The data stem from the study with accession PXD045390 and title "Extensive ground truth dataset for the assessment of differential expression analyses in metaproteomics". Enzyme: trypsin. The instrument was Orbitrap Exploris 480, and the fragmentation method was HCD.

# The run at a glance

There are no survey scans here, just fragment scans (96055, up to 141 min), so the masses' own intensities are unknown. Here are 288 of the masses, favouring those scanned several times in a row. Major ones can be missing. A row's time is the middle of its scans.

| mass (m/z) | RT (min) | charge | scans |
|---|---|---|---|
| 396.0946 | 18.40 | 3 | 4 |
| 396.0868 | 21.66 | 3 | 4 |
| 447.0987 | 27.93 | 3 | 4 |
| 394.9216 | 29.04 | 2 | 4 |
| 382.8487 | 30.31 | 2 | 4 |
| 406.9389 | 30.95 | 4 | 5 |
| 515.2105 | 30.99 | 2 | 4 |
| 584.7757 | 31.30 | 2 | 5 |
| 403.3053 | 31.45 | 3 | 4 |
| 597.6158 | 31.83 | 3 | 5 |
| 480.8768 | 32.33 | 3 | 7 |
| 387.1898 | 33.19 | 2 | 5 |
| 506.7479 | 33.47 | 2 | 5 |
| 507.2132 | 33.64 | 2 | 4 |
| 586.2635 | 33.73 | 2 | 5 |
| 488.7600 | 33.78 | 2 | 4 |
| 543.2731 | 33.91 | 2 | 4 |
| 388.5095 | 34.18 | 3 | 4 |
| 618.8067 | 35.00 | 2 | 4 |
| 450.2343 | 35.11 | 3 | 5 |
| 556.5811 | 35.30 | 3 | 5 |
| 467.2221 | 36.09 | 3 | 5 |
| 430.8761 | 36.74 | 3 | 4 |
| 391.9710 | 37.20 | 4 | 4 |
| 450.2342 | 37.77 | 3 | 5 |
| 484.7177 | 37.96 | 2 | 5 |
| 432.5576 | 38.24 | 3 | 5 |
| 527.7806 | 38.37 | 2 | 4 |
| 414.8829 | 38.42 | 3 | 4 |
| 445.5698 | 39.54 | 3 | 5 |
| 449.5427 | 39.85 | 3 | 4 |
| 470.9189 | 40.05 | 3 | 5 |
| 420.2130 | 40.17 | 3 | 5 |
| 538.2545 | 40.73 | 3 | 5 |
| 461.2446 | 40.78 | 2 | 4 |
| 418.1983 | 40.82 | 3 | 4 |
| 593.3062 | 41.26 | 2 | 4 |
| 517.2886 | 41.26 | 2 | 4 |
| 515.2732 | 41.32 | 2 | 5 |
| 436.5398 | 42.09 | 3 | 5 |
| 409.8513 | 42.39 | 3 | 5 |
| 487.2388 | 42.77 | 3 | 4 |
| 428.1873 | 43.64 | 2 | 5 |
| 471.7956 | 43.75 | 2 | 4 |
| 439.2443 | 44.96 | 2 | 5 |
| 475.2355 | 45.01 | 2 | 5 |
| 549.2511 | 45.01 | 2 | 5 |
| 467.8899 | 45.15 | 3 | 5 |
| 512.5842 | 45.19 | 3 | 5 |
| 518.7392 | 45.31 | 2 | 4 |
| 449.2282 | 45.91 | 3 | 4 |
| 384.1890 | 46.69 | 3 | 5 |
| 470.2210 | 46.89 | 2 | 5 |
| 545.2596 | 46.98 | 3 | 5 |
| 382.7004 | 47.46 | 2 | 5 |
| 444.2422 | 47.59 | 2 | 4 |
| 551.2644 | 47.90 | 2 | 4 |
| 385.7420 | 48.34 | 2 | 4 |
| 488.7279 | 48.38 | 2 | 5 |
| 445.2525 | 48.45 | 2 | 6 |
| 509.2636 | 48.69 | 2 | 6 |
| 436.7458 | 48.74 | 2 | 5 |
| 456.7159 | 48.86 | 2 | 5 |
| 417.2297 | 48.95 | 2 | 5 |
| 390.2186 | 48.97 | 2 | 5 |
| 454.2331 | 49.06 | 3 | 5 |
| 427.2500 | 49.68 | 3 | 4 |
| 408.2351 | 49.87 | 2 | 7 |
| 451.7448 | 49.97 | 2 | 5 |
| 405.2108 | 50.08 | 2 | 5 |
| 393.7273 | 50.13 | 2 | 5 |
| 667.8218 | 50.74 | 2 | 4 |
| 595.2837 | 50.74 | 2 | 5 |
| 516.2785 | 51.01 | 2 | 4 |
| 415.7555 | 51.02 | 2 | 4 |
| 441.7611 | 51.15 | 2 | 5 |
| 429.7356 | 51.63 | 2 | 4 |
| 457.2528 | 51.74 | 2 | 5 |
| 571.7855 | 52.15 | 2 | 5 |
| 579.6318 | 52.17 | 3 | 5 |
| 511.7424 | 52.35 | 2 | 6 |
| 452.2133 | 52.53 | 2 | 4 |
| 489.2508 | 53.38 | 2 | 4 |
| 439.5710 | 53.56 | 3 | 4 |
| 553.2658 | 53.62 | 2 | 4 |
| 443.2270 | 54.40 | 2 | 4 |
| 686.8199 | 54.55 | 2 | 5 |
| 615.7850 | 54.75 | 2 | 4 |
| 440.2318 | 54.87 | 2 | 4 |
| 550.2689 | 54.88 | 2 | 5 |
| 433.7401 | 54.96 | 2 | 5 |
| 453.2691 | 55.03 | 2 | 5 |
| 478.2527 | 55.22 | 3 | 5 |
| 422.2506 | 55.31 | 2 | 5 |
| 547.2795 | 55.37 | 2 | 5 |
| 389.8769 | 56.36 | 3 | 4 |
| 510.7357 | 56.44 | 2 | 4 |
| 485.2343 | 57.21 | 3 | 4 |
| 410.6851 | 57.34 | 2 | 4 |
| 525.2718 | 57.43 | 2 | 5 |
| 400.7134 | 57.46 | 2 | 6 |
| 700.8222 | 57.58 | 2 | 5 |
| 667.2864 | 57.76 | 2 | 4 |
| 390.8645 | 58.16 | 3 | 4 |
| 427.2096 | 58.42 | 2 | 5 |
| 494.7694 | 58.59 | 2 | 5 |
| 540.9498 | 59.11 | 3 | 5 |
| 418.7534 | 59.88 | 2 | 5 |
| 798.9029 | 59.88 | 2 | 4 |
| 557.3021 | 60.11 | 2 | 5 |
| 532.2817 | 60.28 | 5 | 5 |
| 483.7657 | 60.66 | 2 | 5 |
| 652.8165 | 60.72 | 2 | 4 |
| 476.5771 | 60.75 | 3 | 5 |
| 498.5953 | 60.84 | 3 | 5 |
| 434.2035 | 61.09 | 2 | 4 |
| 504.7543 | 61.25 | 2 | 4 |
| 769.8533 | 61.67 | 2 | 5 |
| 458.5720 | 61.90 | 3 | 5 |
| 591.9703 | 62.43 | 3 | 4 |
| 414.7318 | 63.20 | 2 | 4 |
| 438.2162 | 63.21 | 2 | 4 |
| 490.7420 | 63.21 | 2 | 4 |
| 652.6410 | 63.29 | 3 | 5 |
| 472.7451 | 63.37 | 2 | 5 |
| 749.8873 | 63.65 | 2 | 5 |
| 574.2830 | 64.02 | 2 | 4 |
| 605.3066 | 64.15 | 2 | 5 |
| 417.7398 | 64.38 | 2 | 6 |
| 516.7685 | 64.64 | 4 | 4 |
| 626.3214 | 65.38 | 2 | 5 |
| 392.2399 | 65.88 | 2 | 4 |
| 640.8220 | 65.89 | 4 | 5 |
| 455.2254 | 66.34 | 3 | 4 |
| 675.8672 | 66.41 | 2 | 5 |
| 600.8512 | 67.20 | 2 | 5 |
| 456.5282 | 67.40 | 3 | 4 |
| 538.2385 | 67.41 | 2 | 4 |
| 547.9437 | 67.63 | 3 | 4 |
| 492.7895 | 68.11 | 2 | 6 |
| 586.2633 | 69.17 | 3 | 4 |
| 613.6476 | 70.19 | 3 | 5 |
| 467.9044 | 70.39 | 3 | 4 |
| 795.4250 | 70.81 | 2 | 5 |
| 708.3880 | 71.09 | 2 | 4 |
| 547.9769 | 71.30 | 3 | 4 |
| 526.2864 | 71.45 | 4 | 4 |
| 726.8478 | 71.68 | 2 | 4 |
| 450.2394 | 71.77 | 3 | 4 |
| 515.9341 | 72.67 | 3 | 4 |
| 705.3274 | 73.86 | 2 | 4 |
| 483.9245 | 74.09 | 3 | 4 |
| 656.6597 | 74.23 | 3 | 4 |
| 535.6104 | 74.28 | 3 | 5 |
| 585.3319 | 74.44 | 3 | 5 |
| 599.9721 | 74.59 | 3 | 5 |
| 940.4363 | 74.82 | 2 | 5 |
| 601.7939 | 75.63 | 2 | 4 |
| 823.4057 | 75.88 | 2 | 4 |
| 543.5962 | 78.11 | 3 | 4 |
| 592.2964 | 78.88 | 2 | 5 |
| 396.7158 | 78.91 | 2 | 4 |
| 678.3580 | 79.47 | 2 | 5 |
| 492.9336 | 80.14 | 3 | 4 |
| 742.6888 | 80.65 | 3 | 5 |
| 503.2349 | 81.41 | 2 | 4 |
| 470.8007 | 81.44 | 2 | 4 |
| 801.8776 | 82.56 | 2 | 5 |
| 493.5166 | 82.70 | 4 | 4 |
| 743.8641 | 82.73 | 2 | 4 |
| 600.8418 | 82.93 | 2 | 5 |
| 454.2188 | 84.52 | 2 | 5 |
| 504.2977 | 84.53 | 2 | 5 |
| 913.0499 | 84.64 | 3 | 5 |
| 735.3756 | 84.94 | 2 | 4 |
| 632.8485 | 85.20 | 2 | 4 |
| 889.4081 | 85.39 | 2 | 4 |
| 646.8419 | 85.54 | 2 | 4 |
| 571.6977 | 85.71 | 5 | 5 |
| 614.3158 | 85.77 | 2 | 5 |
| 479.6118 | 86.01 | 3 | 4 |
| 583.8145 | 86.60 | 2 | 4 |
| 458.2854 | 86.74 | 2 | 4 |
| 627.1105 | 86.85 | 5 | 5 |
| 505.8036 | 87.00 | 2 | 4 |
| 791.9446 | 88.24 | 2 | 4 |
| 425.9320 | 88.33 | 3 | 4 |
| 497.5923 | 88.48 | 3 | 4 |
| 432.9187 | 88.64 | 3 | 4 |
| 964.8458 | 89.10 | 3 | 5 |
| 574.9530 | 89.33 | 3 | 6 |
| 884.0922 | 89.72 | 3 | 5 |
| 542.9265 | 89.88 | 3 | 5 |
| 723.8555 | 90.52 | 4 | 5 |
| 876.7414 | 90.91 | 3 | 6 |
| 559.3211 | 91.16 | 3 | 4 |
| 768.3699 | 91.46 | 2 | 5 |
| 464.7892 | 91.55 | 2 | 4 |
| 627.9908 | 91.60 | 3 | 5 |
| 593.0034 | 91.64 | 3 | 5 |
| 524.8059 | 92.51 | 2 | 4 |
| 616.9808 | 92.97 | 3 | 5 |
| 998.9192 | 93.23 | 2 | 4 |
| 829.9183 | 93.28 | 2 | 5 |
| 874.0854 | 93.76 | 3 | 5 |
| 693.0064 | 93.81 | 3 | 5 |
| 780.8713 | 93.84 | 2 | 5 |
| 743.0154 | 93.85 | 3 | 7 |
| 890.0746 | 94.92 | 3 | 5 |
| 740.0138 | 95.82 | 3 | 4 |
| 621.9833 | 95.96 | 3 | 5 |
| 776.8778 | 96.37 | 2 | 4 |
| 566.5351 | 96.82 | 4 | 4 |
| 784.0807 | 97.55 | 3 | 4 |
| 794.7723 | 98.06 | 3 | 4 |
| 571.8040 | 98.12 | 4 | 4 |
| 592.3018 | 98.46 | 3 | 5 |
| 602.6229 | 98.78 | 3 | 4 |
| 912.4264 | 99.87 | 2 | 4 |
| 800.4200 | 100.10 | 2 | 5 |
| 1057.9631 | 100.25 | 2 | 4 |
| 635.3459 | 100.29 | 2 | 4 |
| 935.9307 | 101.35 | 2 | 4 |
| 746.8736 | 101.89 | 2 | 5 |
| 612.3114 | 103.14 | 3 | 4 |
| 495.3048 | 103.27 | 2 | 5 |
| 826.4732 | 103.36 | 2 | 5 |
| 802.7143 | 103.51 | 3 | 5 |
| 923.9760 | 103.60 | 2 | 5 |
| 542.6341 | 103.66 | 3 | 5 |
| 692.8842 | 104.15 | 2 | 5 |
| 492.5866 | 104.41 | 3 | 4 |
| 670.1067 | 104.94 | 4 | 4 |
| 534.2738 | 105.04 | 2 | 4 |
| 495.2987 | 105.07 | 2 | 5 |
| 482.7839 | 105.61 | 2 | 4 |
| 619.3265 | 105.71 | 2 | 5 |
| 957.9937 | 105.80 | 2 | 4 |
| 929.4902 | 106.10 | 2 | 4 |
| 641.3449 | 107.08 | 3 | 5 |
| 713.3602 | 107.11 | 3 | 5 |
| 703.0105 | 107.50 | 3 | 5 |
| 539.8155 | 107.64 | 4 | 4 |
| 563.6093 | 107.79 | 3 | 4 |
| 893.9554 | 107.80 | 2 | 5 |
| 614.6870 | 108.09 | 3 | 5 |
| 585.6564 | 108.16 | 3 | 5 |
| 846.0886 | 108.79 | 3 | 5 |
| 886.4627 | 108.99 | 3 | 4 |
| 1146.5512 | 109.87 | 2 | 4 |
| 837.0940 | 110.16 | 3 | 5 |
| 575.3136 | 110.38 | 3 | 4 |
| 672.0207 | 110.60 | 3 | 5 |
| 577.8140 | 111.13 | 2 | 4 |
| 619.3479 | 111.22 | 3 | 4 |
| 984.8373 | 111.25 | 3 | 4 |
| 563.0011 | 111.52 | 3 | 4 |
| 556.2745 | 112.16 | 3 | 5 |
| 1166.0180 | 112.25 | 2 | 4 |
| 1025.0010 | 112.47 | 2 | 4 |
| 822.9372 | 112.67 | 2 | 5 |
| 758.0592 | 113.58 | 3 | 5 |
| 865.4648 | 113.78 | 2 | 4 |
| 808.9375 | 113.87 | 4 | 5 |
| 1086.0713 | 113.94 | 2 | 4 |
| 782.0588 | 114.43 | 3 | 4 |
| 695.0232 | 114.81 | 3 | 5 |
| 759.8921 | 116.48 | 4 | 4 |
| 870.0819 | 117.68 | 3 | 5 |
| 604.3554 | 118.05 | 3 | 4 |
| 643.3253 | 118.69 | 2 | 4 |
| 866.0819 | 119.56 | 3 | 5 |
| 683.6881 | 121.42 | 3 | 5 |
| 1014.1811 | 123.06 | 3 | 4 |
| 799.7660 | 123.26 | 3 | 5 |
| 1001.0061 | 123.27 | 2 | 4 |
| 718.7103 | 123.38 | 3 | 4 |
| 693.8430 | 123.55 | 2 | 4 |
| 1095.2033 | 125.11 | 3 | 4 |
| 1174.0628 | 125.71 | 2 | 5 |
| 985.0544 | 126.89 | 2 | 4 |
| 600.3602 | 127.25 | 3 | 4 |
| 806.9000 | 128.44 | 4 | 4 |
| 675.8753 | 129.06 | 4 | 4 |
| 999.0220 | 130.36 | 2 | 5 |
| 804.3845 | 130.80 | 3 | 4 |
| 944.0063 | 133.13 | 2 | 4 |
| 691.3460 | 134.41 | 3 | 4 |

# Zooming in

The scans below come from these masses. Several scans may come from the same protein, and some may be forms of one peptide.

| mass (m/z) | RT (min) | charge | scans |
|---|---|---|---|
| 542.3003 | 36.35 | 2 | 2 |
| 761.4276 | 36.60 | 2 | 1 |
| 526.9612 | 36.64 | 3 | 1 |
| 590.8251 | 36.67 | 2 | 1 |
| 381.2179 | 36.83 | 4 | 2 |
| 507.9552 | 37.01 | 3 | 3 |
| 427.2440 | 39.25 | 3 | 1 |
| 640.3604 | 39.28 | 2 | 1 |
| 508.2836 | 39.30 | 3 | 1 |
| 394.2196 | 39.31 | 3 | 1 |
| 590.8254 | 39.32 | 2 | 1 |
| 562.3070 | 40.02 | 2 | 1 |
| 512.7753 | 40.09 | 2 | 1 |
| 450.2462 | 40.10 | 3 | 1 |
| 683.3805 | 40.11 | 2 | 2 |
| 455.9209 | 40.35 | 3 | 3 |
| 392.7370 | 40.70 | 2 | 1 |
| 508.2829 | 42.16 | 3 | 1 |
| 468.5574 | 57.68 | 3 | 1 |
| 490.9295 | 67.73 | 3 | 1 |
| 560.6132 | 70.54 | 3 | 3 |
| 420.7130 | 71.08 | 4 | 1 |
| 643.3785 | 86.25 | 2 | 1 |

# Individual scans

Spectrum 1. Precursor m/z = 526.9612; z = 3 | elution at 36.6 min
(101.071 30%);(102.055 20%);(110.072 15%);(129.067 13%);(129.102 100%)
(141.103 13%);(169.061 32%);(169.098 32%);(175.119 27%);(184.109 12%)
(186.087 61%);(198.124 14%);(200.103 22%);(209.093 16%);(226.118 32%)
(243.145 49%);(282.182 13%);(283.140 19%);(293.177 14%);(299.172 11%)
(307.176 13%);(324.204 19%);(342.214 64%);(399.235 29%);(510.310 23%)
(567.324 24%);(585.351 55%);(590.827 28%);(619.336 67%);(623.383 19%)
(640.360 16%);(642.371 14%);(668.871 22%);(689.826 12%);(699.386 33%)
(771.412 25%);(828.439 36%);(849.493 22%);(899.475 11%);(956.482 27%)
Ranking:
* NKVPALQENPQK[Carbamidomethyl]R (0.70)
Protein: Small ribosomal subunit protein uS12 (rpsL, Q1MIE6, Rhizobium johnstonii), if the peptide is right
Matched peaks: y1 = 175.119, y4 = 585.351, y4^2 = 293.177, y5 = 699.386, y6 = 828.439, y7 = 956.482, y10^2 = 619.336, y11^2 = 668.871, b2 = 243.145, b3 = 342.214, b5 = 510.310, b6 = 623.383, b2-NH3 = 226.118, b3-H2O = 324.204, int(PA-CO) = 141.103, int(PA) = 169.098, int(PAL) = 282.182, imm(Q) = 101.071, imm(E) = 102.055

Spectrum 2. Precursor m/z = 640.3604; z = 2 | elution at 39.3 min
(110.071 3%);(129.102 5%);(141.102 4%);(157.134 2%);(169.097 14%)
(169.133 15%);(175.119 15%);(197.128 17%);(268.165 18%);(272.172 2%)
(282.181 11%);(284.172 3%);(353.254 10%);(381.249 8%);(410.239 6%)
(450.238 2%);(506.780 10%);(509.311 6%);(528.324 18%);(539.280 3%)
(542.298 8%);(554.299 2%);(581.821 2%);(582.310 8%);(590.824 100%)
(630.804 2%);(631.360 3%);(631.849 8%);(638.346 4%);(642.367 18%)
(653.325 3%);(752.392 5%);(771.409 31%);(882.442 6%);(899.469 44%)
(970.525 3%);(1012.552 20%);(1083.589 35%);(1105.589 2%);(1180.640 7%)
Ranking:
* VPALQENPQKR (0.99)
Protein: Small ribosomal subunit protein uS12 (rpsL, Q1MIE6, Rhizobium johnstonii)
Matched peaks: y1 = 175.119, y4 = 528.324, y5 = 642.367, y6 = 771.409, y7 = 899.469, y7^2 = 450.238, y8 = 1012.552, y8^2 = 506.780, y9 = 1083.589, y9^2 = 542.298, y10 = 1180.640, y10^2 = 590.824, b2 = 197.128, b3 = 268.165, b4 = 381.249, b5 = 509.311, b6 = 638.346, b7 = 752.392, b10 = 1105.589, y7-NH3 = 882.442, y10-H2O^2 = 581.821, y10-NH3^2 = 582.310, a2 = 169.133, a4 = 353.254, p-H2O^2 = 631.360, p-NH3^2 = 631.849, int(PA-CO) = 141.102, int(PA) = 169.097, int(PAL) = 282.181, int(PALQ) = 410.239, int(PALQE) = 539.280, int(PALQEN) = 653.325

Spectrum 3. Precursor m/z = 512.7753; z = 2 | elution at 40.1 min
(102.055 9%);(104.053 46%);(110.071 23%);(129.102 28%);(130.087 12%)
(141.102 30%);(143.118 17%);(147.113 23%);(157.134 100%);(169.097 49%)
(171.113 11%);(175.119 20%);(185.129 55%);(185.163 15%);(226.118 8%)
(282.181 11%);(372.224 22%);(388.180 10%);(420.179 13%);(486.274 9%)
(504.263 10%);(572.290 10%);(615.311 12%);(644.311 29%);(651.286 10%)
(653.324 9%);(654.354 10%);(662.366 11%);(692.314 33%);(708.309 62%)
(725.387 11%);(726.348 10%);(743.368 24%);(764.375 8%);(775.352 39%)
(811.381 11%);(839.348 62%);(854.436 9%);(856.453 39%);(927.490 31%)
Ranking:
* PALQENPQK (0.99)
Protein: Small ribosomal subunit protein uS12 (rpsL, Q1MIE6, Rhizobium johnstonii)
Matched peaks: y1 = 147.113, y3 = 372.224, y5 = 615.311, y6 = 743.368, y7 = 856.453, y8 = 927.490, b2 = 169.097, b3 = 282.181, b6 = 653.324, y1-H2O = 129.102, y1-NH3 = 130.087, y6-NH3 = 726.348, a2 = 141.102, p-NH3^2 = 504.263, imm(E) = 102.055

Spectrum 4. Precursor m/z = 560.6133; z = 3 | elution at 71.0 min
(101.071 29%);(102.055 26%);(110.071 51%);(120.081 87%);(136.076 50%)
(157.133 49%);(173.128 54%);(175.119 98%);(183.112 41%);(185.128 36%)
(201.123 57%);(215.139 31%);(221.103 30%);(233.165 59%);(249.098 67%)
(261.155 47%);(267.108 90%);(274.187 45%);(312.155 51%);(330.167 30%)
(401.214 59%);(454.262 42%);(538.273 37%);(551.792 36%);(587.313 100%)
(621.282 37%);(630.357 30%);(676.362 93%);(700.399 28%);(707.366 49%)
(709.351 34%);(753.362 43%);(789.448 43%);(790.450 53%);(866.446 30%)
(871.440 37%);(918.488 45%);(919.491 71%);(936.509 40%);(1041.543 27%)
Ranking:
* EHPFQGLSFVHPER (0.90)
Protein: Glutathione-dependent formaldehyde-activating enzyme (gfA, Q1M3T9, Rhizobium johnstonii)
Matched peaks: y1 = 175.119, y3 = 401.214, y4 = 538.273, y7 = 871.440, y9 = 1041.543, y12^2 = 707.366, b2 = 267.108, b13^2 = 753.362, b2-H2O = 249.098, b5-H2O = 621.282, a1 = 102.055, imm(Q) = 101.071, imm(H) = 110.071, imm(F) = 120.081
Likely co-fragmented peptide: VTEISLSDVR, 2+, precursor 559.80. Ions: b2 = 201.123, y2 = 274.187, b3 = 330.167, y6 = 676.362, y7 = 789.448, y8 = 918.488

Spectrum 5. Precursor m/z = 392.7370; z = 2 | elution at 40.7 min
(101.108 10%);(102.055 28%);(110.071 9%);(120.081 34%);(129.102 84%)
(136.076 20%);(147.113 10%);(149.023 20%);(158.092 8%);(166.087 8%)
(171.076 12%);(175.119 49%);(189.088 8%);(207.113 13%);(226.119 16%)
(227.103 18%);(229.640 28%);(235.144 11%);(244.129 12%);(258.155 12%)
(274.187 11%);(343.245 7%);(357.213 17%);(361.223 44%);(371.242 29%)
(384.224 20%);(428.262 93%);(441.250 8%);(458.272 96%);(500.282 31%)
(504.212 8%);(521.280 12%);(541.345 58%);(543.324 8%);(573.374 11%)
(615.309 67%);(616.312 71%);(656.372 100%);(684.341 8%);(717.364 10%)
Ranking:
* KDLPGVR (0.99)
Protein: Small ribosomal subunit protein uS12 (rpsL, Q1MIE6, Rhizobium johnstonii) (or a close relative)
Matched peaks: y1 = 175.119, y2 = 274.187, y4 = 428.262, y5 = 541.345, y6 = 656.372, b2 = 244.129, b3 = 357.213, y1-NH3 = 158.092, b2-H2O = 226.119, b2-NH3 = 227.103, a1 = 101.108, p-NH3^2 = 384.224

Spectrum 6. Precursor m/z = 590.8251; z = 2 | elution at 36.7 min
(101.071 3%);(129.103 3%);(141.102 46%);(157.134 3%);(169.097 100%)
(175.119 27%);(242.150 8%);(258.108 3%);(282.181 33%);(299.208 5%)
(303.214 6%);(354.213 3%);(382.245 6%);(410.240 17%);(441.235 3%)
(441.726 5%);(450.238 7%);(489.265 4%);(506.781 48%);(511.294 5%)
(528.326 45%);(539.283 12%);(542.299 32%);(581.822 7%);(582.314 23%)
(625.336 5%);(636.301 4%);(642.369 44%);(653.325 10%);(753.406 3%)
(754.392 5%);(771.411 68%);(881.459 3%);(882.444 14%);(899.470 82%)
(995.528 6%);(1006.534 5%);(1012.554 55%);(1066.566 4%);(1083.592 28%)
Against scan 2, this peptide measures about 99.07 Da lighter. Shared peaks include that scan's y5, y6, y7, y7^2, y8, y8^2, y9 and y9^2. Shifted by that mass: that scan's b3 to 169.097 (b2 here), b4 to 282.181 (b3 here), b5 to 410.240 (b4 here), b6 to 539.283 (b5 here), b7 to 653.325 (b6 here).
Ranking:
* PALQENPQKR (0.99)
Protein: Small ribosomal subunit protein uS12 (rpsL, Q1MIE6, Rhizobium johnstonii)
Matched peaks: y1 = 175.119, y2 = 303.214, y4 = 528.326, y5 = 642.369, y6 = 771.411, y7 = 899.470, y7^2 = 450.238, y8 = 1012.554, y8^2 = 506.781, y9 = 1083.592, y9^2 = 542.299, b2 = 169.097, b3 = 282.181, b4 = 410.240, b5 = 539.283, b6 = 653.325, b9 = 1006.534, y4-NH3 = 511.294, y5-NH3 = 625.336, y6-H2O = 753.406, y6-NH3 = 754.392, y7-H2O = 881.459, y7-NH3 = 882.444, y7-H2O^2 = 441.235, y7-NH3^2 = 441.726, y8-NH3 = 995.528, y9-NH3 = 1066.566, b6-NH3 = 636.301, a2 = 141.102, a4 = 382.245, p-H2O^2 = 581.822, p-NH3^2 = 582.314, int(LQ) = 242.150, int(QE) = 258.108, int(PQK) = 354.213, imm(Q) = 101.071

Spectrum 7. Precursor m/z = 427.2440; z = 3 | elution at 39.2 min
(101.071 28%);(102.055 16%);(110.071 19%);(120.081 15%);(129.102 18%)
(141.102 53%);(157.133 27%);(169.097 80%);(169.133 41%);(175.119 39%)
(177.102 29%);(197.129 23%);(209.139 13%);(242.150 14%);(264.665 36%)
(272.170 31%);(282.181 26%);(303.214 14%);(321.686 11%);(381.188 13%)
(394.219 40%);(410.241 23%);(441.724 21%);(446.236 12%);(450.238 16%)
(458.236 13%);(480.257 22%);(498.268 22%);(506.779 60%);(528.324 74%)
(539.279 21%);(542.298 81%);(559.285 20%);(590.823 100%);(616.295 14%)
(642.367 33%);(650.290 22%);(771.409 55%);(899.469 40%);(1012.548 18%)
Same neutral mass as scan 2, at another charge and at about the same time. Shared peaks include scan 2's y5, y6, y7, y7^2, y8, y8^2, y9^2 and y10^2.
Ranking:
* VPALQENPQKR (0.99)
Protein: Small ribosomal subunit protein uS12 (rpsL, Q1MIE6, Rhizobium johnstonii)
Matched peaks: y1 = 175.119, y2 = 303.214, y4 = 528.324, y4^2 = 264.665, y5 = 642.367, y5^2 = 321.686, y6 = 771.409, y7 = 899.469, y7^2 = 450.238, y8 = 1012.548, y8^2 = 506.779, y9^2 = 542.298, y10^2 = 590.823, y10^3 = 394.219, b2 = 197.129, y7-NH3^2 = 441.724, y8-NH3^2 = 498.268, a2 = 169.133, int(PA-CO) = 141.102, int(PA) = 169.097, int(LQ) = 242.150, int(PAL) = 282.181, int(PALQ) = 410.241, int(PALQE) = 539.279, imm(Q) = 101.071, imm(E) = 102.055
Likely co-fragmented peptide: TAHAVIQTGEPR, 3+, precursor 427.23. Ions: y2 = 272.170, b4 = 381.188, y4 = 458.236, b5 = 480.257, y5 = 559.285

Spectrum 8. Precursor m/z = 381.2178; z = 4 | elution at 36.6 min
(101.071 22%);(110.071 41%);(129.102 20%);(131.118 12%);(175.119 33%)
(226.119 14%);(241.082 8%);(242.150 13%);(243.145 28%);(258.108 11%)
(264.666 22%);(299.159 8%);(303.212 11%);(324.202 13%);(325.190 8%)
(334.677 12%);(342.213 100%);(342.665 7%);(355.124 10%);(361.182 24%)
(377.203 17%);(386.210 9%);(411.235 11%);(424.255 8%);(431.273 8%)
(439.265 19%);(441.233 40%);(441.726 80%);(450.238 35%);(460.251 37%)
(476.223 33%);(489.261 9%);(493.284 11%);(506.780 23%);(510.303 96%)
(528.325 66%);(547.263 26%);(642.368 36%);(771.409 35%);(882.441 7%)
Relative to scan 7, the neutral mass is about 242.13 Da heavier. Recurring here: that scan's y1, y2, y4, y4^2, y5, y6, y7^2 and y8^2. Shifted by that mass: scan 7's b2 to 439.265 (b4 here).
Ranking:
* NKVPALQENPQKR (0.98)
Protein: Small ribosomal subunit protein uS12 (rpsL, Q1MIE6, Rhizobium johnstonii)
Matched peaks: y1 = 175.119, y2 = 303.212, y3 = 431.273, y4 = 528.325, y4^2 = 264.666, y5 = 642.368, y6 = 771.409, y6^2 = 386.210, y7^2 = 450.238, y8^2 = 506.780, b2 = 243.145, b3 = 342.213, b4 = 439.265, b5 = 510.303, y6-H2O^2 = 377.203, y7-NH3 = 882.441, y7-H2O^2 = 441.233, y7-NH3^2 = 441.726, b2-NH3 = 226.119, b3-H2O = 324.202, b3-NH3 = 325.190, b9-NH3^2 = 489.261, int(LQ) = 242.150, int(QE) = 258.108, imm(Q) = 101.071
Likely co-fragmented peptide: RGFDAHVGER, 3+, precursor 381.86. Ions: y3 = 361.182, y4 = 460.251, b4 = 476.223, b5 = 547.263

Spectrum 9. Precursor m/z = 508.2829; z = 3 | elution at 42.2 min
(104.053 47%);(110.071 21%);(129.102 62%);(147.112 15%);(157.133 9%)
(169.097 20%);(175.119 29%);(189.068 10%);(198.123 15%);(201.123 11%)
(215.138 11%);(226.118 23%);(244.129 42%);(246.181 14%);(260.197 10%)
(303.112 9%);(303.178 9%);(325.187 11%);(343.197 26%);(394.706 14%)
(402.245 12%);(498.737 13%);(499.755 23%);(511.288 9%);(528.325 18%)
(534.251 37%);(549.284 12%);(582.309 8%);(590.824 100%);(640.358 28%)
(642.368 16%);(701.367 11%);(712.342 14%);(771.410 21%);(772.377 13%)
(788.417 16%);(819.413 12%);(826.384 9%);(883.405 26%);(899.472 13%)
Relative to scan 8, this peptide measures about 0.98 Da heavier. Shared peaks include that scan's y1, y4, y5 and y6. Shifted by that mass: that scan's b2 to 244.129, b3 to 343.197, b5 to 511.288.
Ranking:
* N[Deamidated]KVPALQENPQKR (0.99)
Protein: Small ribosomal subunit protein uS12 (rpsL, Q1MIE6, Rhizobium johnstonii)
Matched peaks: y1 = 175.119, y4 = 528.325, y5 = 642.368, y6 = 771.410, y7 = 899.472, y10^2 = 590.824, y11^2 = 640.358, b2 = 244.129, b3 = 343.197, b5 = 511.288, y10-NH3^2 = 582.309, b2-H2O = 226.118, b3-H2O = 325.187, int(PA) = 169.097

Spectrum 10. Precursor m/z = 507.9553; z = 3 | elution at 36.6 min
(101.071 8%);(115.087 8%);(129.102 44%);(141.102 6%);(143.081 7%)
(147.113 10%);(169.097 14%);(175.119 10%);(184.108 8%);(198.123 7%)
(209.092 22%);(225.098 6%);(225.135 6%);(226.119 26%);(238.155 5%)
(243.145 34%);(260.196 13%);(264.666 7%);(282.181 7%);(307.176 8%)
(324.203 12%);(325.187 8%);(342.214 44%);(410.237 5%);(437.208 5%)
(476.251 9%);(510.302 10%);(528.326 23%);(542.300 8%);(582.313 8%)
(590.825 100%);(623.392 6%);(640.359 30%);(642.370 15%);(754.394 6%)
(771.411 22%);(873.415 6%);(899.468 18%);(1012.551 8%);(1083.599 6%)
The same neutral mass as scan 8, in a different charge state and at about the same time. Recurring here: that scan's b2, b3, b5, y1, y4, y4^2, y5 and y6.
Ranking:
* NKVPALQENPQKR (0.99)
Protein: Small ribosomal subunit protein uS12 (rpsL, Q1MIE6, Rhizobium johnstonii)
Matched peaks: y1 = 175.119, y4 = 528.326, y4^2 = 264.666, y5 = 642.370, y6 = 771.411, y7 = 899.468, y8 = 1012.551, y9 = 1083.599, y9^2 = 542.300, y10^2 = 590.825, y11^2 = 640.359, b2 = 243.145, b3 = 342.214, b5 = 510.302, b6 = 623.392, y10-NH3^2 = 582.313, b2-H2O = 225.135, b2-NH3 = 226.119, b3-H2O = 324.203, b3-NH3 = 325.187, int(PA-CO) = 141.102, int(PA) = 169.097, int(PAL) = 282.181, int(PALQ) = 410.237, imm(Q) = 101.071

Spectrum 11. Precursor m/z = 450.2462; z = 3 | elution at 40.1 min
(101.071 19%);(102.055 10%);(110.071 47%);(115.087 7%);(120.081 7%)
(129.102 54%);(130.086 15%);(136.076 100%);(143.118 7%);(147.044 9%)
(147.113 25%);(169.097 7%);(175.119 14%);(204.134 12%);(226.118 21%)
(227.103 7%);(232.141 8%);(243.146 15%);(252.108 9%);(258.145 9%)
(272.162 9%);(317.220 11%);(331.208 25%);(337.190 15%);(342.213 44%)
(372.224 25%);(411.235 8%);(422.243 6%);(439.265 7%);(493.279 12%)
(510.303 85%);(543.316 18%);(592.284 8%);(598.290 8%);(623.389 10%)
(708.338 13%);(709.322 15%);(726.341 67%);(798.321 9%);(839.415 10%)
Against scan 8, the neutral mass is about 173.13 Da lighter. Recurring here: that scan's b2, b3, b4 and b5. Moved by the same mass: scan 8's y6 to 598.290 (y5 here).
Ranking:
* NKVPALQEN[Ammonia-loss]PQK (0.65)
* NKVPALQ[Ammonia-loss]ENPQK (0.10)
The fragments leave the site open.
Protein: Small ribosomal subunit protein uS12 (rpsL, Q1MIE6, Rhizobium johnstonii), if the peptide is right
Matched peaks, taking the likeliest candidate: y1 = 147.113, y3 = 372.224, y5 = 598.290, y6 = 726.341, y7 = 839.415, b2 = 243.146, b3 = 342.213, b4 = 439.265, b5 = 510.303, b6 = 623.389, y1-H2O = 129.102, y1-NH3 = 130.086, y2-NH3 = 258.145, y6-H2O = 708.338, y6-NH3 = 709.322, b2-NH3 = 226.118, b4-NH3 = 422.243, b5-NH3 = 493.279, int(PA) = 169.097, imm(Q) = 101.071, imm(E) = 102.055

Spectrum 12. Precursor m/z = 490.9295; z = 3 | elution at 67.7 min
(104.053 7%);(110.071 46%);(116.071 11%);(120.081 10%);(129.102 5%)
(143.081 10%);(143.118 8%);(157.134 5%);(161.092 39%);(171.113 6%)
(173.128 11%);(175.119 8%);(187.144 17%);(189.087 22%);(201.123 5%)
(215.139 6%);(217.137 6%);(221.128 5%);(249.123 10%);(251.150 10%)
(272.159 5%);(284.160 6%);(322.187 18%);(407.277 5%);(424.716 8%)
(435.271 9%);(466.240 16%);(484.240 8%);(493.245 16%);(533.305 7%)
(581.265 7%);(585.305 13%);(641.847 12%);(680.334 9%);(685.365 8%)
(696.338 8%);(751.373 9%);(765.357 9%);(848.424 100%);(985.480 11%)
Ranking:
* TSIAIHPAVDSGFR (0.99)
Protein: Glutathione-dependent formaldehyde-activating enzyme (gfA, Q1M3T9, Rhizobium johnstonii)
Matched peaks: y1 = 175.119, y2 = 322.187, y4 = 466.240, y5 = 581.265, y6 = 680.334, y7 = 751.373, y8 = 848.424, y8^2 = 424.716, y9 = 985.480, y9^2 = 493.245, y11^2 = 585.305, y12^2 = 641.847, y13^2 = 685.365, b2 = 189.087, y9-H2O^2 = 484.240, b3-H2O = 284.160, a2 = 161.092, int(AV-CO) = 143.118, int(AV) = 171.113, int(SI-CO) = 173.128, int(SI) = 201.123, int(IH) = 251.150, int(SIA) = 272.159, int(IAIH) = 435.271, imm(H) = 110.071, imm(F) = 120.081

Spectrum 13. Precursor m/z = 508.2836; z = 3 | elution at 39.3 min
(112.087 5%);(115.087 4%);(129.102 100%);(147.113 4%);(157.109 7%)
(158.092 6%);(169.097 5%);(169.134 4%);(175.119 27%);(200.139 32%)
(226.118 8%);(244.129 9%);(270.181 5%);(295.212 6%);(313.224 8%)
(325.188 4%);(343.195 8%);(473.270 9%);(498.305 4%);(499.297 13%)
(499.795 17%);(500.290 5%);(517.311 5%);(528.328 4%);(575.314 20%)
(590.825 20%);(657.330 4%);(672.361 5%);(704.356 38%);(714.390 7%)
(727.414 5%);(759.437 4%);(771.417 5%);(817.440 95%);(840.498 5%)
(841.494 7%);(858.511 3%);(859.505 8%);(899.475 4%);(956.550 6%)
Same precursor as scan 9, but 3 min earlier. Shared peaks include that scan's b2, b3, y1, y4, y6, y7 and y10^2.
Ranking:
* N[Deamidated]KVPALQENPQKR (0.98)
Protein: Small ribosomal subunit protein uS12 (rpsL, Q1MIE6, Rhizobium johnstonii)
Matched peaks: y1 = 175.119, y4 = 528.328, y6 = 771.417, y7 = 899.475, y10^2 = 590.825, b2 = 244.129, b3 = 343.195, y1-H2O = 157.109, y1-NH3 = 158.092, b2-H2O = 226.118, b3-H2O = 325.188, imm(R-NH3) = 112.087

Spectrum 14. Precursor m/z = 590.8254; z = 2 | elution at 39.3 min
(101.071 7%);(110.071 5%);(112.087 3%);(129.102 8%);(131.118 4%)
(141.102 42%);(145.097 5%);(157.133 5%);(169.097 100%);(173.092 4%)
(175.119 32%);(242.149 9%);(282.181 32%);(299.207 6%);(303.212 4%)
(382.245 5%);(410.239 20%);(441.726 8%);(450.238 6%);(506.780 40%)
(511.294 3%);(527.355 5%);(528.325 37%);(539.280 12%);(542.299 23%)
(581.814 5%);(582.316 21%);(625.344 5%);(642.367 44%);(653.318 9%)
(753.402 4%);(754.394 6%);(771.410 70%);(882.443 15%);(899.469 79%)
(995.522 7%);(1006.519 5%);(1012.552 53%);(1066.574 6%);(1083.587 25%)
Same precursor as scan 6, but 3 min later. Recurring here: that scan's y5, y6, y7, y7^2, y8, y8^2, y9 and y9^2.
Ranking:
* PALQENPQKR (0.99)
Protein: Small ribosomal subunit protein uS12 (rpsL, Q1MIE6, Rhizobium johnstonii)
Matched peaks: y1 = 175.119, y2 = 303.212, y4 = 528.325, y5 = 642.367, y6 = 771.410, y7 = 899.469, y7^2 = 450.238, y8 = 1012.552, y8^2 = 506.780, y9 = 1083.587, y9^2 = 542.299, b2 = 169.097, b3 = 282.181, b4 = 410.239, b5 = 539.280, b6 = 653.318, y4-NH3 = 511.294, y5-NH3 = 625.344, y6-H2O = 753.402, y7-NH3 = 882.443, y7-NH3^2 = 441.726, y8-NH3 = 995.522, a2 = 141.102, a4 = 382.245, p-H2O^2 = 581.814, p-NH3^2 = 582.316, int(LQ) = 242.149, imm(Q) = 101.071, imm(R-NH3) = 112.087

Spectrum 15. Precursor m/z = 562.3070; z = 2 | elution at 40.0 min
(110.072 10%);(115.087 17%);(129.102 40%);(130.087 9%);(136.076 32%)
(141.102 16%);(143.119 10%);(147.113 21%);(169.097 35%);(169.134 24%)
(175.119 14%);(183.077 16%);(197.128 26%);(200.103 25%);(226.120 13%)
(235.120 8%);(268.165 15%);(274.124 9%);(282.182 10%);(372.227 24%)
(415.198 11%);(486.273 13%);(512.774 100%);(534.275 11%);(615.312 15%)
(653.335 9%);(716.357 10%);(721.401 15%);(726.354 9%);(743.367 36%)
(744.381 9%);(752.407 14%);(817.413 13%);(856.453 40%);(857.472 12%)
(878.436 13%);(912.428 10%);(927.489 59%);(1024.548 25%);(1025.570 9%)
Compared with scan 3, this peptide measures about 99.06 Da heavier. Recurring here: scan 3's y1, y3, y5, y6, y7 and y8. Moved by the same mass: scan 3's b2 to 268.165 (b3 here).
Ranking:
* VPALQENPQK (0.99)
Protein: Small ribosomal subunit protein uS12 (rpsL, Q1MIE6, Rhizobium johnstonii)
Matched peaks: y1 = 147.113, y3 = 372.227, y4 = 486.273, y5 = 615.312, y6 = 743.367, y7 = 856.453, y8 = 927.489, y9 = 1024.548, y9^2 = 512.774, b2 = 197.128, b3 = 268.165, y1-H2O = 129.102, y1-NH3 = 130.087, y6-NH3 = 726.354, a2 = 169.134, int(PA-CO) = 141.102, int(PA) = 169.097, int(PQ) = 226.120, int(PAL) = 282.182

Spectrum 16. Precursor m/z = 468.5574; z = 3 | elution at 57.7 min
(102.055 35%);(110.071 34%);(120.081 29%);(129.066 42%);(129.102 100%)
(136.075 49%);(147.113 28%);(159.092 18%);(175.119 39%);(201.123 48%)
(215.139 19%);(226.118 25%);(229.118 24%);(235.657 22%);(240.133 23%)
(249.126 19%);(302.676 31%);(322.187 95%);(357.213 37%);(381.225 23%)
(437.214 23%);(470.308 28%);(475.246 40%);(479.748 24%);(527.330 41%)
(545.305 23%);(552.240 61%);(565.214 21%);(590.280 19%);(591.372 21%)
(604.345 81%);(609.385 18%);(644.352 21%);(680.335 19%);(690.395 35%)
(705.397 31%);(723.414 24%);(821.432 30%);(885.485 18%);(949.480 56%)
Ranking:
* EC[Carbamidomethyl]GVHMYGPVVR (0.99)
Protein: Glutathione-dependent formaldehyde-activating enzyme (gfA, Q1M3T9, Rhizobium johnstonii)
Matched peaks: y1 = 175.119, y4 = 470.308, y4^2 = 235.657, y5 = 527.330, y6 = 690.395, y7 = 821.432, y8^2 = 479.748, b5-H2O = 565.214, a1 = 102.055, imm(H) = 110.071, imm(Y) = 136.075

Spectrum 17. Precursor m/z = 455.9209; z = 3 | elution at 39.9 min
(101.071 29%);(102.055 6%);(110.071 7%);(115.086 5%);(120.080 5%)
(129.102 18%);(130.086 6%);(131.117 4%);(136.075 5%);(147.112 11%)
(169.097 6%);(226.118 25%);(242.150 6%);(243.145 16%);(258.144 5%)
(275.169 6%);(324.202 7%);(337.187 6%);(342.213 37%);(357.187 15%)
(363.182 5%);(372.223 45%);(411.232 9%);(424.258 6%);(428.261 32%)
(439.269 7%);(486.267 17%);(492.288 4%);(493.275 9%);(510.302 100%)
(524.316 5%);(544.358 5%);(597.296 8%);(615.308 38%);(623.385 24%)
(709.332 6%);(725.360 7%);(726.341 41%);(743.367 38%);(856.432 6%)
Relative to scan 8, this peptide measures about 156.10 Da lighter. Recurring here: that scan's b2, b3, b4 and b5. Moved by the same mass: scan 8's y2 to 147.112 (y1 here), y3 to 275.169 (y2 here), y4 to 372.223 (y3 here), y5 to 486.267 (y4 here), y6 to 615.308 (y5 here).
Ranking:
* NKVPALQENPQK (0.99)
Protein: Small ribosomal subunit protein uS12 (rpsL, Q1MIE6, Rhizobium johnstonii)
Matched peaks: y1 = 147.112, y2 = 275.169, y3 = 372.223, y4 = 486.267, y5 = 615.308, y6 = 743.367, b2 = 243.145, b3 = 342.213, b4 = 439.269, b5 = 510.302, b6 = 623.385, y1-H2O = 129.102, y1-NH3 = 130.086, y2-NH3 = 258.144, y5-H2O = 597.296, y6-H2O = 725.360, y6-NH3 = 726.341, y6-H2O^2 = 363.182, b2-NH3 = 226.118, b3-H2O = 324.202, b5-H2O = 492.288, b5-NH3 = 493.275, int(PA) = 169.097, int(LQ) = 242.150, imm(Q) = 101.071, imm(E) = 102.055

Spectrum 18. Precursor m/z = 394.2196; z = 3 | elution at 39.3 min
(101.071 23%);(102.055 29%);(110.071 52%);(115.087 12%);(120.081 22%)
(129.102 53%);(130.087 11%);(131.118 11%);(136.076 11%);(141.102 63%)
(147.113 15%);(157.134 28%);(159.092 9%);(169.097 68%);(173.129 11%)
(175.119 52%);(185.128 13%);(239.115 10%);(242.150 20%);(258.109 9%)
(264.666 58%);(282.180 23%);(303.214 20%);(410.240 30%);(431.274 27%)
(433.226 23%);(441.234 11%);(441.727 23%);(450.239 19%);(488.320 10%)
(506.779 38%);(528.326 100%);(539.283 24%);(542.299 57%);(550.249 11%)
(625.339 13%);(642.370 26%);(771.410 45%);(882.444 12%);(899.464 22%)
The same neutral mass as scan 14, at another charge and at about the same time. Shared peaks include that scan's y2, y4, y5, y6, y7, y7^2, y8^2 and y9^2.
Ranking:
* PALQENPQKR (0.99)
Protein: Small ribosomal subunit protein uS12 (rpsL, Q1MIE6, Rhizobium johnstonii)
Matched peaks: y1 = 175.119, y2 = 303.214, y3 = 431.274, y4 = 528.326, y4^2 = 264.666, y5 = 642.370, y6 = 771.410, y7 = 899.464, y7^2 = 450.239, y8^2 = 506.779, y9^2 = 542.299, b2 = 169.097, b3 = 282.180, b4 = 410.240, b5 = 539.283, y5-NH3 = 625.339, y7-NH3 = 882.444, y7-H2O^2 = 441.234, y7-NH3^2 = 441.727, a2 = 141.102, int(AL-CO) = 157.134, int(AL) = 185.128, int(LQ) = 242.150, int(QE) = 258.109, imm(Q) = 101.071, imm(E) = 102.055

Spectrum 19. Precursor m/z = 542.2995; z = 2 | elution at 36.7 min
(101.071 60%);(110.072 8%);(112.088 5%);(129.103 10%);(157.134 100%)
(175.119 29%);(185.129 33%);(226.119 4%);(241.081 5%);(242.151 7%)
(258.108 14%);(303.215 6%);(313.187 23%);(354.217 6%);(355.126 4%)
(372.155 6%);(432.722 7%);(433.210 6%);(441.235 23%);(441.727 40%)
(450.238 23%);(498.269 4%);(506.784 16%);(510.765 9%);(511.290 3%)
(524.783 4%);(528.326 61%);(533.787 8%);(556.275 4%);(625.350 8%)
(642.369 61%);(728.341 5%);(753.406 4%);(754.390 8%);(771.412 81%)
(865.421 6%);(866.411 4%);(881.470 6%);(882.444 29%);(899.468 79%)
Compared with scan 6, the neutral mass is about 97.05 Da lighter. Shared peaks include that scan's y1, y2, y4, y5, y6, y7, y7^2 and y8^2. Moved by the same mass: that scan's b3 to 185.129 (b2 here), b4 to 313.187 (b3 here), b6 to 556.275 (b5 here).
Ranking:
* ALQENPQKR (0.99)
Protein: Small ribosomal subunit protein uS12 (rpsL, Q1MIE6, Rhizobium johnstonii)
Matched peaks: y1 = 175.119, y2 = 303.215, y4 = 528.326, y5 = 642.369, y6 = 771.412, y7 = 899.468, y7^2 = 450.238, y8^2 = 506.784, b2 = 185.129, b3 = 313.187, b5 = 556.275, y6-H2O = 753.406, y6-NH3 = 754.390, y7-NH3 = 882.444, y7-H2O^2 = 441.235, y7-NH3^2 = 441.727, y8-NH3^2 = 498.269, a2 = 157.134, p-NH3^2 = 533.787, int(PQ) = 226.119, int(LQ) = 242.151, int(QE) = 258.108, int(PQK) = 354.217, int(QEN) = 372.155, imm(Q) = 101.071, imm(R-NH3) = 112.088

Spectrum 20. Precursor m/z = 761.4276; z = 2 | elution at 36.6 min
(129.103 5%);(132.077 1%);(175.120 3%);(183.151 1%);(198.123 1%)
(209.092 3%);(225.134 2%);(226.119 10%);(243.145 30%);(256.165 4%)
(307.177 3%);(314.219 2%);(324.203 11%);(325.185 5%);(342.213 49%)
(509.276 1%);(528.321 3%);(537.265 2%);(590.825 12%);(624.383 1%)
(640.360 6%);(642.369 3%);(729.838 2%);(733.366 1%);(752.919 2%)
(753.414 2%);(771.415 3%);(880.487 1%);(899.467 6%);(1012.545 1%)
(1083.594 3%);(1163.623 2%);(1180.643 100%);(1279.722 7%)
The same neutral mass as scan 8, in a different charge state and at about the same time. Recurring here: that scan's b2, b3, y1, y4, y5 and y6.
Ranking:
* NKVPALQENPQKR (0.99)
Protein: Small ribosomal subunit protein uS12 (rpsL, Q1MIE6, Rhizobium johnstonii)
Matched peaks: y1 = 175.120, y4 = 528.321, y5 = 642.369, y6 = 771.415, y7 = 899.467, y8 = 1012.545, y9 = 1083.594, y10 = 1180.643, y10^2 = 590.825, y11 = 1279.722, y11^2 = 640.360, b2 = 243.145, b3 = 342.213, b8 = 880.487, y10-NH3 = 1163.623, b2-H2O = 225.134, b2-NH3 = 226.119, b3-H2O = 324.203, b3-NH3 = 325.185, a3 = 314.219, p-NH3^2 = 752.919

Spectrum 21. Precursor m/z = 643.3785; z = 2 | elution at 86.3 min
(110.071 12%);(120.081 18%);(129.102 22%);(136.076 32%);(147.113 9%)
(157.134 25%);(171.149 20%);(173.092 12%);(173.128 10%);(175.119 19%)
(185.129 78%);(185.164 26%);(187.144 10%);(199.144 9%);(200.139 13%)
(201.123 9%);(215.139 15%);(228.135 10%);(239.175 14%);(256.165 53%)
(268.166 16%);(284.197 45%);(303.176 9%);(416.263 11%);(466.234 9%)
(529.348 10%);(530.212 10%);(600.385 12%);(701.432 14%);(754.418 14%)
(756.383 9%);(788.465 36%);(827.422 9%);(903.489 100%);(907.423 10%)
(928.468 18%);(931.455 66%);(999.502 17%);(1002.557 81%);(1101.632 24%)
Ranking:
* LAVVDSTALIQR (0.99)
Protein: Glutathione-dependent formaldehyde-activating enzyme (gfA, Q1M3T9, Rhizobium johnstonii)
Matched peaks: y1 = 175.119, y2 = 303.176, y3 = 416.263, y4 = 529.348, y5 = 600.385, y6 = 701.432, y7 = 788.465, y8 = 903.489, y9 = 1002.557, y10 = 1101.632, b2 = 185.129, b3 = 284.197, a2 = 157.134, int(VV-CO) = 171.149, int(TA) = 173.092, int(VV) = 199.144

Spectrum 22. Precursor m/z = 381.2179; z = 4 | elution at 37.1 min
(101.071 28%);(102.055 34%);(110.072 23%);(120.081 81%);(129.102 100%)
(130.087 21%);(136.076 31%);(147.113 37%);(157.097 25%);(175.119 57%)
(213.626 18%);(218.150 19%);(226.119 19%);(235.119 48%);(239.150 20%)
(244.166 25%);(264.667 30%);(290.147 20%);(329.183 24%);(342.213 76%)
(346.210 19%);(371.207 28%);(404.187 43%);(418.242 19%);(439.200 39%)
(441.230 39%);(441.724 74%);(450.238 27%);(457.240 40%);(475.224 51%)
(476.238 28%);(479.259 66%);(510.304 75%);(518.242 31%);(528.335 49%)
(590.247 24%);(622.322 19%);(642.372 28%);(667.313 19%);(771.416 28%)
The same precursor as scan 8 and at about the same time. Shared peaks include scan 8's b3, b5, y1, y4, y4^2, y5, y6 and y7^2.
Ranking:
* NKVPALQENPQKR (0.99)
Protein: Small ribosomal subunit protein uS12 (rpsL, Q1MIE6, Rhizobium johnstonii)
Matched peaks: y1 = 175.119, y4 = 528.335, y4^2 = 264.667, y5 = 642.372, y6 = 771.416, y7^2 = 450.238, b3 = 342.213, b5 = 510.304, y7-H2O^2 = 441.230, y7-NH3^2 = 441.724, b2-NH3 = 226.119, imm(Q) = 101.071, imm(E) = 102.055

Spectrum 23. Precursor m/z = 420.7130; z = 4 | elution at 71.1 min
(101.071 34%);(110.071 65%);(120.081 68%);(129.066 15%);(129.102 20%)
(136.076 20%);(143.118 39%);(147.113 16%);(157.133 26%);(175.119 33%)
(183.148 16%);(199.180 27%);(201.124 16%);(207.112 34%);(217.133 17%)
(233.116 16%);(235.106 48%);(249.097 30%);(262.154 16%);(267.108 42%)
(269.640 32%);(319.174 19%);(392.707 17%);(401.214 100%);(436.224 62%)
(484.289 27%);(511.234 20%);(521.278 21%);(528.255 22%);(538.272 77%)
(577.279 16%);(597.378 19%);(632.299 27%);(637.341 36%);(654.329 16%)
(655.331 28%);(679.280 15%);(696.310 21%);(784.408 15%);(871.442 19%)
Same neutral mass as scan 4, in a different charge state and at about the same time. Shared peaks include that scan's b2, y1, y3, y4 and y7.
Ranking:
* EHPFQGLSFVHPER (0.99)
Protein: Glutathione-dependent formaldehyde-activating enzyme (gfA, Q1M3T9, Rhizobium johnstonii)
Matched peaks: y1 = 175.119, y3 = 401.214, y4 = 538.272, y4^2 = 269.640, y5 = 637.341, y5^2 = 319.174, y6 = 784.408, y6^2 = 392.707, y7 = 871.442, y7^2 = 436.224, y9^2 = 521.278, b2 = 267.108, b4 = 511.234, b6 = 696.310, b2-H2O = 249.097, b6-NH3 = 679.280, int(LS) = 201.124, int(SF-CO) = 207.112, int(SF) = 235.106, imm(Q) = 101.071, imm(H) = 110.071, imm(F) = 120.081

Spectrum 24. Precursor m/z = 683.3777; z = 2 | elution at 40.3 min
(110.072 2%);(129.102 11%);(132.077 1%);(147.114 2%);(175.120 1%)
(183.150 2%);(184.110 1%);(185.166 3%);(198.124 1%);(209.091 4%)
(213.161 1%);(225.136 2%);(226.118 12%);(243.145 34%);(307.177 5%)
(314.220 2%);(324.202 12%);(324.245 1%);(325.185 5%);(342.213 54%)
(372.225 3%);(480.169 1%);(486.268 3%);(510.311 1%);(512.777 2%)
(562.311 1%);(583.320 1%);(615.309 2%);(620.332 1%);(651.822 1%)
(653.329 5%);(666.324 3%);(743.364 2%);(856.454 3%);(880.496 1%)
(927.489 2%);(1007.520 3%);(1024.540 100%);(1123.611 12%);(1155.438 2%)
The same neutral mass as scan 17, at another charge and at about the same time. Shared peaks include that scan's b2, b3, b5, y1, y3, y4, y5 and y6.
Ranking:
* NKVPALQENPQK (0.99)
Protein: Small ribosomal subunit protein uS12 (rpsL, Q1MIE6, Rhizobium johnstonii)
Matched peaks: y1 = 147.114, y3 = 372.225, y4 = 486.268, y5 = 615.309, y6 = 743.364, y7 = 856.454, y8 = 927.489, y9 = 1024.540, y9^2 = 512.777, y10 = 1123.611, y10^2 = 562.311, b2 = 243.145, b3 = 342.213, b5 = 510.311, b8 = 880.496, y1-H2O = 129.102, y9-NH3 = 1007.520, b2-H2O = 225.136, b2-NH3 = 226.118, b3-H2O = 324.202, b3-NH3 = 325.185, a3 = 314.220, int(PALQEN) = 653.329

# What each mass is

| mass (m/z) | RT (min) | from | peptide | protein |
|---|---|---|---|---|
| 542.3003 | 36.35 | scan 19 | ALQENPQKR | rpsL |
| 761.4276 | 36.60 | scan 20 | NKVPALQENPQKR | rpsL |
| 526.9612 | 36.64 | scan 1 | NKVPALQENPQK[Carbamidomethyl]R (uncertain) | rpsL, if the peptide is right |
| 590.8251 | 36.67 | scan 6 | PALQENPQKR | rpsL |
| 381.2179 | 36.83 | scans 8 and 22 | NKVPALQENPQKR | rpsL |
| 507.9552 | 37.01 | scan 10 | NKVPALQENPQKR | rpsL |
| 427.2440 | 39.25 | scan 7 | VPALQENPQKR | rpsL |
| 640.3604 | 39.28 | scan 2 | VPALQENPQKR | rpsL |
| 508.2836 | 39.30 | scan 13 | N[Deamidated]KVPALQENPQKR | rpsL |
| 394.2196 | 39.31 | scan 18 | PALQENPQKR | rpsL |
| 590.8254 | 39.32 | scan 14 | PALQENPQKR | rpsL |
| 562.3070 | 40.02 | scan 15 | VPALQENPQK | rpsL |
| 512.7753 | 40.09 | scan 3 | PALQENPQK | rpsL |
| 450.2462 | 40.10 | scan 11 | NKVPALQEN[Ammonia-loss]PQK (uncertain) | rpsL, if the peptide is right |
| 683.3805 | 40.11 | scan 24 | NKVPALQENPQK | rpsL |
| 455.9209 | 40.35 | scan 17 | NKVPALQENPQK | rpsL |
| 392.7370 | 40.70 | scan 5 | KDLPGVR | rpsL (or a close relative) |
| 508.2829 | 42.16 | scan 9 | N[Deamidated]KVPALQENPQKR | rpsL |
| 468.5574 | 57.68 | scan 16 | EC[Carbamidomethyl]GVHMYGPVVR | gfA |
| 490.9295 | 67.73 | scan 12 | TSIAIHPAVDSGFR | gfA |
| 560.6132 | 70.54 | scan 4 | EHPFQGLSFVHPER | gfA |
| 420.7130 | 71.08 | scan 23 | EHPFQGLSFVHPER | gfA |
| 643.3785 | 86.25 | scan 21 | LAVVDSTALIQR | gfA |

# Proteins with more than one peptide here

- Scans 2, 3, 5, 6, 7, 8, 9, 10, 13, 14, 15, 17, 18, 19, 20, 22 and 24: 8 peptides of Small ribosomal subunit protein uS12 (rpsL, Q1MIE6, Rhizobium johnstonii). These scans cover residues 19-31 and 88-94 of its 123 residues. 1 of the peptides could also come from a close relative. Scans 1 and 11 may belong here too.
- Scans 4, 12, 16, 21 and 23: 4 peptides of Glutathione-dependent formaldehyde-activating enzyme (gfA, Q1M3T9, Rhizobium johnstonii). These scans cover residues 2-15, 82-93 and 98-123 of its 190 residues.